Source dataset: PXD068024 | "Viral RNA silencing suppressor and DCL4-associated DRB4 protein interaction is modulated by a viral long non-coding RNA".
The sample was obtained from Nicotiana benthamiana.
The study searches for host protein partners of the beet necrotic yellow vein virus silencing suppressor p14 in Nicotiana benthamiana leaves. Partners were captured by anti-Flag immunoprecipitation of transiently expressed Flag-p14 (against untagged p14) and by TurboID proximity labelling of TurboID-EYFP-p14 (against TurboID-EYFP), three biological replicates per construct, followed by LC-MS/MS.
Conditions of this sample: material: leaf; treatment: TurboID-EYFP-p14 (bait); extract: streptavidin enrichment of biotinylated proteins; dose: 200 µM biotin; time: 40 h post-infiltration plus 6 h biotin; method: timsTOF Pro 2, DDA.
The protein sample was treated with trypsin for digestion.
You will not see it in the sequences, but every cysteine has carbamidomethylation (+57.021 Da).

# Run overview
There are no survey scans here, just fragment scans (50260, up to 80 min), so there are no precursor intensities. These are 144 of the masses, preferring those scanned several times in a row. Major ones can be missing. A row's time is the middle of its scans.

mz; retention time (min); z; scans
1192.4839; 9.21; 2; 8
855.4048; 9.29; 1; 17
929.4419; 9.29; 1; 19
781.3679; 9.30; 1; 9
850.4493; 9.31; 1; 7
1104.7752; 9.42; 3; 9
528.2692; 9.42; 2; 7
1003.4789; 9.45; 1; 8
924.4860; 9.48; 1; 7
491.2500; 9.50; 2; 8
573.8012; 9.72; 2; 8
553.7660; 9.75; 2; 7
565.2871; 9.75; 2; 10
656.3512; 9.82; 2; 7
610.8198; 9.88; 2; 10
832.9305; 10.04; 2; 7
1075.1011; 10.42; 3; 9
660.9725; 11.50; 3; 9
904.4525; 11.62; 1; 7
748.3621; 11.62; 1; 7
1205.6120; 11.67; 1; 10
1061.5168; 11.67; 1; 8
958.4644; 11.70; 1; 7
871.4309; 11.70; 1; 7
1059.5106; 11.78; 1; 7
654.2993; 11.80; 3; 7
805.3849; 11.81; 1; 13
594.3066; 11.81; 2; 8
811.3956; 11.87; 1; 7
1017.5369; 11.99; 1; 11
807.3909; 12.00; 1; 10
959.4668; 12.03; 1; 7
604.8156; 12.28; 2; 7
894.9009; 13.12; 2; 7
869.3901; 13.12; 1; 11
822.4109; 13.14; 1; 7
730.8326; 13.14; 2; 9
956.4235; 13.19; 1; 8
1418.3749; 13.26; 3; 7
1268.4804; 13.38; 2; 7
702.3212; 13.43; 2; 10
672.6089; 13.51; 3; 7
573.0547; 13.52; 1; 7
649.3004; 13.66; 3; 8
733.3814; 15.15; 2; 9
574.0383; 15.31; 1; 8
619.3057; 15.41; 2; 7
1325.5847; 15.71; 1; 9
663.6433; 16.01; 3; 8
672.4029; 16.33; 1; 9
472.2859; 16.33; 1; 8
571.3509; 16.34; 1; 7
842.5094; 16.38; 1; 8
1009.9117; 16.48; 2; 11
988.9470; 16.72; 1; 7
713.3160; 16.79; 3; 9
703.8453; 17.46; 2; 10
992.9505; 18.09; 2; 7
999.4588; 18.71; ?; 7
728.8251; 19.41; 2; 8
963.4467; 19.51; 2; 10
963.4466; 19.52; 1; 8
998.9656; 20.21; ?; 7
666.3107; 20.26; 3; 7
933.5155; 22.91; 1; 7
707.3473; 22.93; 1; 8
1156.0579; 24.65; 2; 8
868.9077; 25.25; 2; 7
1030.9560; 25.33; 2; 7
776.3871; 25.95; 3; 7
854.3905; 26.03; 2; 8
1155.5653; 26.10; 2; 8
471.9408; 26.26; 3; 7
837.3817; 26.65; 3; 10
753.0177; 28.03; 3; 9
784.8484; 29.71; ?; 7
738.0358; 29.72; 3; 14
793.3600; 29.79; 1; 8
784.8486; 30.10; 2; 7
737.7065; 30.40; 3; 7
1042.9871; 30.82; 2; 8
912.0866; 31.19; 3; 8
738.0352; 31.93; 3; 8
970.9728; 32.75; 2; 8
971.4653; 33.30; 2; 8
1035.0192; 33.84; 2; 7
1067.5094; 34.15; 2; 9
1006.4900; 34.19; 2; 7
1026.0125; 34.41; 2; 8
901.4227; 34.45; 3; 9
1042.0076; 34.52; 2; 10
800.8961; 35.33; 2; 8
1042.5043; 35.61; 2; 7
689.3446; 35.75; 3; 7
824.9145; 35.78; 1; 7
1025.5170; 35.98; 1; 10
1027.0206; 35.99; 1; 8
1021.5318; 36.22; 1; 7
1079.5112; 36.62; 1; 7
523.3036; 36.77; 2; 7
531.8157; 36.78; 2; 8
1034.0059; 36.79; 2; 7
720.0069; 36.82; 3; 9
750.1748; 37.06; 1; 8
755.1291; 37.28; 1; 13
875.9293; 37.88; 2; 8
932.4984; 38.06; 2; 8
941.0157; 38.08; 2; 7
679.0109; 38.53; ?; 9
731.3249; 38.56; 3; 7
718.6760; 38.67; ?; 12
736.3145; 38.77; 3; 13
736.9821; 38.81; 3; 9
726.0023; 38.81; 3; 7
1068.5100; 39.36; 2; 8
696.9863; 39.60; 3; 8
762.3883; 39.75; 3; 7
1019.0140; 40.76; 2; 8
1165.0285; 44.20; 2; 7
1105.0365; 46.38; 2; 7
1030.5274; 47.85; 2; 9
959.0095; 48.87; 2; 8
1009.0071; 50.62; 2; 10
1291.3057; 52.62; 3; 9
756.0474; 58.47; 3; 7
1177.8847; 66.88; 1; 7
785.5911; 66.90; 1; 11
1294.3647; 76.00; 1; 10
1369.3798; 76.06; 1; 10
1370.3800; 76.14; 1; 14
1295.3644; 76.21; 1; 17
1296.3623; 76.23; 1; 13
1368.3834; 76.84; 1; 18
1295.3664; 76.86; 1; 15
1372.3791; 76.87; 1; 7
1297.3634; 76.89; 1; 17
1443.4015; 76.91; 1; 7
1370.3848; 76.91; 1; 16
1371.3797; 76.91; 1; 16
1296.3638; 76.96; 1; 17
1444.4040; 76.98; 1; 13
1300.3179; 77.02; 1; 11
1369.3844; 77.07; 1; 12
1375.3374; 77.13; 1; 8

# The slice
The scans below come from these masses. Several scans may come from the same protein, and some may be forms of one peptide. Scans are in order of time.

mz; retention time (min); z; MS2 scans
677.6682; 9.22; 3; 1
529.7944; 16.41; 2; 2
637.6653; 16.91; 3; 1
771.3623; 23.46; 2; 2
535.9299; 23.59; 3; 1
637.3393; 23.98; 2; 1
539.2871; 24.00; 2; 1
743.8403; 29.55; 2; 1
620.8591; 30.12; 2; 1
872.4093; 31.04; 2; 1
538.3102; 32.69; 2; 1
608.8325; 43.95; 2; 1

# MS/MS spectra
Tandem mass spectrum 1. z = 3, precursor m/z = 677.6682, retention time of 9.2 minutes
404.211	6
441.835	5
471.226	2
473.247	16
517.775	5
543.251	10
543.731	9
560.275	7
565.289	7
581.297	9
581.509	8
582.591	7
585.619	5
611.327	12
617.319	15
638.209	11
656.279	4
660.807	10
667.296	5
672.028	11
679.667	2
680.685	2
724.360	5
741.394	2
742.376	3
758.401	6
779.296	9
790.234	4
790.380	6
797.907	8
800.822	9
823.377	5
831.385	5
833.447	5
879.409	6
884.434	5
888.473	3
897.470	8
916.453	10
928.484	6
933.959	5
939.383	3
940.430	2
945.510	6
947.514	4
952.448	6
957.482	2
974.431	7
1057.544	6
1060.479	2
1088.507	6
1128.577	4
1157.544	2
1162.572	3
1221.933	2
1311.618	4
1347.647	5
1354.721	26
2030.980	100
Best match: KAGLADQGESEAEKNVQEK, probability 99%
From: Transcription factor GTE4-like (LOC104241285, A0A1U7XY25, Nicotiana sylvestris)
Peaks accounted for: 473.25 -> y8^2, 617.32 -> y5, 916.45 -> y17^2, 581.30 -> y10^2, 404.21 -> y3, 945.51 -> y8, 879.41 -> y16-NH3^2, 928.48 -> y8-NH3, 933.96 -> b18-H2O^2, 724.36 -> b8-NH3, 831.39 -> y15^2, 1347.65 -> y12, 957.48 -> b10, 1157.54 -> b12, 471.23 -> NVQE internal, 741.39 -> b8, 940.43 -> b10-NH3

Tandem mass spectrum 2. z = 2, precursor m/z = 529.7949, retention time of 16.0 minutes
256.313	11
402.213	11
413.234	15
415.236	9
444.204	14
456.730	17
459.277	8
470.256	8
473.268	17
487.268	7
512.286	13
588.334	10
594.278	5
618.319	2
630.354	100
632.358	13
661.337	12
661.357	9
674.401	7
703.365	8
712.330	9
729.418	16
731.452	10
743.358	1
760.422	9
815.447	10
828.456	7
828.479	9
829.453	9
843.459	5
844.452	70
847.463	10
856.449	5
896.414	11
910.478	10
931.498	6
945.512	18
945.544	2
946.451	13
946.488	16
Best match: LTDVDAAVVR, probability 85%; alternatively none of these, probability 15%
From: Conserved oligomeric Golgi complex subunit 2 (LOC104219971, A0A1U7W344, Nicotiana sylvestris)
Peaks accounted for: 630.35 -> y6, 844.45 -> y8, 945.51 -> y9, 729.42 -> y7

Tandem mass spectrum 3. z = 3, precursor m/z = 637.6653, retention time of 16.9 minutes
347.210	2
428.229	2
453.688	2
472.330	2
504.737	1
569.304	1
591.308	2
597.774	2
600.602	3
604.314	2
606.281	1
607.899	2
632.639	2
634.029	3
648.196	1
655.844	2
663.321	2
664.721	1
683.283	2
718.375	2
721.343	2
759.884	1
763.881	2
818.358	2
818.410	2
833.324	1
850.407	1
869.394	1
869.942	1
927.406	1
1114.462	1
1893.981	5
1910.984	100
Best match: FKAEQGHGANNGIDIAIR, probability 90%
From: L-ascorbate peroxidase 2, cytosolic (LOC104221831, A0A1U7VTQ1, Nicotiana sylvestris)
Peaks accounted for: 1910.98 -> precursor, 818.41 -> y16^2, 718.38 -> y14^2, 604.31 -> b5, 347.21 -> b3, 472.33 -> y4, 597.77 -> b12-NH3^2, 606.28 -> b12^2

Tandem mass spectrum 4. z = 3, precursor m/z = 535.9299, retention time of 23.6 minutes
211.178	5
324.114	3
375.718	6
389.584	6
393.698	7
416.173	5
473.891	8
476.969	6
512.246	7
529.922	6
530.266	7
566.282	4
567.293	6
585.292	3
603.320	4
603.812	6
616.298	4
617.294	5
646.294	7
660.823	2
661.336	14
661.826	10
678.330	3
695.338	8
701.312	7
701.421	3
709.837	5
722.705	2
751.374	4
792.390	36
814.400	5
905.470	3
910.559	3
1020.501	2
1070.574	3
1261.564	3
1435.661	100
Best match: GIDDGKDLPEDYLR, probability 99%
From: Brefeldin A-inhibited guanine nucleotide-exchange protein 2-like (LOC104245214, A0A1U7YIL0, Nicotiana sylvestris)
Peaks accounted for: 1435.66 -> y12, 792.39 -> y6, 695.34 -> y5, 701.31 -> b7, 529.92 -> precursor-H2O^3, 709.84 -> y12-NH3^2, 814.40 -> b8, 566.28 -> y4, 603.32 -> y10^2, 905.47 -> y7, 660.82 -> y11^2, 1020.50 -> y8

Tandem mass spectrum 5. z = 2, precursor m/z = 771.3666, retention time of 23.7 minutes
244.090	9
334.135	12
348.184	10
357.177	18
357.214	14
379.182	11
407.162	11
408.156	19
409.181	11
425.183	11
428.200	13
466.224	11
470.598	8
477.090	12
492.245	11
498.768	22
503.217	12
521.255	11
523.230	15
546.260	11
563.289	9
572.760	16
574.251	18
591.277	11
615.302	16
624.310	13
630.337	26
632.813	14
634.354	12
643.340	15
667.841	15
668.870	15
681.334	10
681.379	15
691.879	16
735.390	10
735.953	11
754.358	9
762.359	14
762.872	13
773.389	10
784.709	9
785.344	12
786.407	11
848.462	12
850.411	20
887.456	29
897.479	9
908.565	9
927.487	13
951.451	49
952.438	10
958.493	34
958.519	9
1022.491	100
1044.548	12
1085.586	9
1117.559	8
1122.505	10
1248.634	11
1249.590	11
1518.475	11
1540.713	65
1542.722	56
Best match: YNELATDLVNM(ox)SR, probability 50%; alternatively YNELATDIVNM(ox)SR, probability 50%
From: Conserved oligomeric Golgi complex subunit 2 (LOC104219971, A0A1U7W344, Nicotiana sylvestris)
Peaks accounted for under the best match: 1022.49 -> y9, 951.45 -> y8, 958.49 -> y9-CH4SO, 887.46 -> y8-CH4SO, 850.41 -> y7, 357.18 -> NEL internal, 574.25 -> b5-NH3, 523.23 -> y4, 762.36 -> precursor-H2O^2, 632.81 -> y11^2, 624.31 -> y11-NH3^2, 503.22 -> b4-NH3, 409.18 -> y3, 407.16 -> b3, 591.28 -> b5, 786.41 -> y7-CH4SO, 735.39 -> y6, 681.33 -> y12-NH3^2, 1117.56 -> y10-H2O

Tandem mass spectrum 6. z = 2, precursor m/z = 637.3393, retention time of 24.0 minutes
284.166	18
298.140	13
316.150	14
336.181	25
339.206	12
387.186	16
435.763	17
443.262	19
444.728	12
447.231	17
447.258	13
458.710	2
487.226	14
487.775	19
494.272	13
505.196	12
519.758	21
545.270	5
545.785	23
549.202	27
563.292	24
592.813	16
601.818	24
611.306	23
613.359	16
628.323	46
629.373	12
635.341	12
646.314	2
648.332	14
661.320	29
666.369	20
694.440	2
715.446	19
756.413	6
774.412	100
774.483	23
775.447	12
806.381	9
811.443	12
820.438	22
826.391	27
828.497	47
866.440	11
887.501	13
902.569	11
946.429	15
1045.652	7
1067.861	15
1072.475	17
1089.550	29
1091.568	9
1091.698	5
Best match: KEELQKEVDR, probability 30%; alternatively none of these, probability 70%
From: K(+) efflux antiporter 2, chloroplastic-like (LOC104219237, A0A1U7VP63, Nicotiana sylvestris), if the peptide is right
Peaks accounted for: 774.41 -> y6, 628.32 -> b5, 611.31 -> b5-NH3, 387.19 -> b3, 887.50 -> y7, 756.41 -> b6

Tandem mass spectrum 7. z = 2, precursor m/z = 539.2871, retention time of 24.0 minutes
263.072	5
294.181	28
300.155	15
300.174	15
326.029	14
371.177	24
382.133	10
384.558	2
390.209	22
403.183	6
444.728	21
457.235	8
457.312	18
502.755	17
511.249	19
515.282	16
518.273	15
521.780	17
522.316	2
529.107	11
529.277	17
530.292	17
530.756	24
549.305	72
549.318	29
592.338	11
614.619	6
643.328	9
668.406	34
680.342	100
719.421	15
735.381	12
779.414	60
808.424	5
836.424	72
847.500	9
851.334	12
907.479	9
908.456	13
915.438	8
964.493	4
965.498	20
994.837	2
Best match: LGAGVMPASFK, probability 99%
From: Alkaline/neutral invertase (LOC104217782, A0A1U7VN61, Nicotiana sylvestris)
Peaks accounted for: 680.34 -> y6, 549.31 -> y5, 836.42 -> y8, 779.41 -> y7, 294.18 -> y2, 390.21 -> y7^2, 529.28 -> b6, 530.29 -> precursor-H2O^2, 907.48 -> y9, 964.49 -> y10

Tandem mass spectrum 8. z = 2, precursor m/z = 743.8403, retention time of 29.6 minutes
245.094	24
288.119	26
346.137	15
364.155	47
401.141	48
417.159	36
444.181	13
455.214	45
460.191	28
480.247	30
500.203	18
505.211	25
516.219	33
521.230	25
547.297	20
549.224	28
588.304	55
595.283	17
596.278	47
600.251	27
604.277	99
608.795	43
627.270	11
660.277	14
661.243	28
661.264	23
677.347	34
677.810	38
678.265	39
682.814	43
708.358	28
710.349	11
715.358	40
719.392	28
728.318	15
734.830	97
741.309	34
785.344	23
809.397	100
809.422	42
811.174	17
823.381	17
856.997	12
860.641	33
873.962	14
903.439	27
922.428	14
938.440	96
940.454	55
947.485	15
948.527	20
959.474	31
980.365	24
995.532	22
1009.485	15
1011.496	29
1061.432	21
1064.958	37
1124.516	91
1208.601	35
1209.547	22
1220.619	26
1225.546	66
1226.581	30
Best match: NFTDAETLDDAFK, probability 99%
From: Uncharacterized protein LOC104218292 (LOC104218292, A0A1U7VYH1, Nicotiana sylvestris)
Peaks accounted for: 809.40 -> y7, 604.28 -> y11-H2O^2, 734.83 -> precursor-H2O^2, 938.44 -> y8, 1124.52 -> y10, 1225.55 -> y11, 678.27 -> b6, 677.81 -> y12-H2O^2, 417.16 -> TDAE internal, 480.25 -> y4, 460.19 -> b4-H2O, 549.22 -> b5, 708.36 -> y6, 661.24 -> b6-NH3, 288.12 -> TDA internal, 521.23 -> a5, 245.09 -> b2-NH3, 595.28 -> y5, 1009.49 -> y9, 346.14 -> b3-NH3

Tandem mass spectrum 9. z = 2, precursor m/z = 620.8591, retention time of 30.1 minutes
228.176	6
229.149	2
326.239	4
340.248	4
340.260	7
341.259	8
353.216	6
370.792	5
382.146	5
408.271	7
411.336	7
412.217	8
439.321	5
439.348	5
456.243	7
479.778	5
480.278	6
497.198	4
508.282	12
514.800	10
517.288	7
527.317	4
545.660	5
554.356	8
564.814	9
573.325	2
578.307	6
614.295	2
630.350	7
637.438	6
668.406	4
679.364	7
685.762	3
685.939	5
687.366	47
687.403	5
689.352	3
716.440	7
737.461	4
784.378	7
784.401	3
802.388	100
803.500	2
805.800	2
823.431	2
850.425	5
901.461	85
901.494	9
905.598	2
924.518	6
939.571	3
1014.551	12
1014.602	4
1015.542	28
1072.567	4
Best match: LLLVDGGPISEK, probability 99%
From: Large ribosomal subunit protein uL4m (LOC104211509, A0A1U7VAK8, Nicotiana sylvestris)
Peaks accounted for: 802.39 -> y8, 901.46 -> y9, 687.37 -> y7, 1014.55 -> y10, 554.36 -> b5, 784.38 -> y8-H2O, 340.26 -> b3, 411.34 -> a4, 630.35 -> y6, 439.32 -> b4, 668.41 -> b7, 573.33 -> y5

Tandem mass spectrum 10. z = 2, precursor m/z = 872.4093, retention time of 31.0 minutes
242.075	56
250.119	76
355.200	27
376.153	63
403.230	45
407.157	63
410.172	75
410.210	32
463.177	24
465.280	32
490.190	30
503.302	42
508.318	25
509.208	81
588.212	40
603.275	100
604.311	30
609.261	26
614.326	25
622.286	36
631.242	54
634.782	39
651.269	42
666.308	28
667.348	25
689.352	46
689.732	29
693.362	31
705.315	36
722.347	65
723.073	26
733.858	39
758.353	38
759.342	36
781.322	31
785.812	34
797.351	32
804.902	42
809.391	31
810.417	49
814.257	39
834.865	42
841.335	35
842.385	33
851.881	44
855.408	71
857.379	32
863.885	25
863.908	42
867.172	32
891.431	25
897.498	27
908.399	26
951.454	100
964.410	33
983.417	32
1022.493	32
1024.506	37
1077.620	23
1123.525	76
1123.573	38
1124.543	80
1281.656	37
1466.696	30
Best match: NYETITADFGESAIGR, probability 99%
From: Alkaline/neutral invertase (LOC104217782, A0A1U7VN61, Nicotiana sylvestris)
Peaks accounted for: 603.28 -> b5-H2O, 951.45 -> y9, 250.12 -> a2, 1123.53 -> y11, 722.35 -> b6, 407.16 -> b3, 689.35 -> y7, 503.30 -> y5, 863.91 -> precursor-NH3^2, 733.86 -> y14^2, 705.32 -> b6-NH3, 410.21 -> y8-NH3^2, 1022.49 -> y10, 490.19 -> b4-H2O, 1466.70 -> y14, 908.40 -> b8, 614.33 -> y6-H2O

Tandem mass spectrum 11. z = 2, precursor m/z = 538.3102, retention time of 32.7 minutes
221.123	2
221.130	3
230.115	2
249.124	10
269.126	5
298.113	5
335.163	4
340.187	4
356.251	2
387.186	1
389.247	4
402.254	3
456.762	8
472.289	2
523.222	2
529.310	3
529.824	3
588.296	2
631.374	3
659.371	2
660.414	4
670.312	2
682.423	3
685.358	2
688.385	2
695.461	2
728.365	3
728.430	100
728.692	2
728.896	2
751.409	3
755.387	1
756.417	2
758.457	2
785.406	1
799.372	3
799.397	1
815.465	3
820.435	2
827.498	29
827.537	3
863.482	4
Best match: TFVPLETLR, probability 99%
From: Conserved oligomeric Golgi complex subunit 2 (LOC104219971, A0A1U7W344, Nicotiana sylvestris)
Peaks accounted for: 728.43 -> y6, 827.50 -> y7, 249.12 -> b2, 389.25 -> y3, 340.19 -> PLE internal, 631.37 -> y5, 529.31 -> precursor-H2O^2, 221.13 -> a2

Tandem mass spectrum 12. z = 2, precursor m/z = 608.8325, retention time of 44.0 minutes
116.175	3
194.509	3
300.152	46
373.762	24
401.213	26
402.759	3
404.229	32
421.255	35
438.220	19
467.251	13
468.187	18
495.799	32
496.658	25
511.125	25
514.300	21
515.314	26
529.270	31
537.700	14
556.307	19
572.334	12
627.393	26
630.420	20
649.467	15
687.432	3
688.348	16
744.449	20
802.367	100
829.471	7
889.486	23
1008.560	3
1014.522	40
Best match: unassigned

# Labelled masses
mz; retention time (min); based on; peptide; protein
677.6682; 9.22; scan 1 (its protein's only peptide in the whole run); KAGLADQGESEAEKNVQEK; Transcription factor GTE4-like (A0A1U7XY25) (rests on one peptide)
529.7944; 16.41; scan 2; LTDVDAAVVR; Conserved oligomeric Golgi complex subunit 2 (A0A1U7W344)
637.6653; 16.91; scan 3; FKAEQGHGANNGIDIAIR; L-ascorbate peroxidase 2, cytosolic (A0A1U7VTQ1)
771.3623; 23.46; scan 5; YNELATDLVNM(ox)SR (I or L uncertain); Conserved oligomeric Golgi complex subunit 2 (A0A1U7W344)
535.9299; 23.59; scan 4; GIDDGKDLPEDYLR; Brefeldin A-inhibited guanine nucleotide-exchange protein 2-like (A0A1U7YIL0)
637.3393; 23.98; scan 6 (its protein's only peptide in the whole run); KEELQKEVDR (only a guess); K(+) efflux antiporter 2, chloroplastic-like (A0A1U7VP63), if the peptide is right (rests on one peptide)
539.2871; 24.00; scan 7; LGAGVMPASFK; Alkaline/neutral invertase (A0A1U7VN61)
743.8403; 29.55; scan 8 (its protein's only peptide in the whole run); NFTDAETLDDAFK; Uncharacterized protein LOC104218292 (A0A1U7VYH1) (rests on one peptide)
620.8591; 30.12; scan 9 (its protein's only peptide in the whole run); LLLVDGGPISEK; Large ribosomal subunit protein uL4m (A0A1U7VAK8) (rests on one peptide)
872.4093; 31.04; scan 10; NYETITADFGESAIGR; Alkaline/neutral invertase (A0A1U7VN61)
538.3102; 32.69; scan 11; TFVPLETLR; Conserved oligomeric Golgi complex subunit 2 (A0A1U7W344)
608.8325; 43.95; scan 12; unknown; -

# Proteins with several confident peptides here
- Scans 2, 5 and 11: 3 peptides of Conserved oligomeric Golgi complex subunit 2 (LOC104219971, A0A1U7W344, Nicotiana sylvestris). These scans cover residues 56-64, 96-105 and 659-671 of its 751 residues.
- Scans 7 and 10: 2 peptides of Alkaline/neutral invertase (LOC104217782, A0A1U7VN61, Nicotiana sylvestris). These scans cover residues 186-196 and 204-219 of its 570 residues.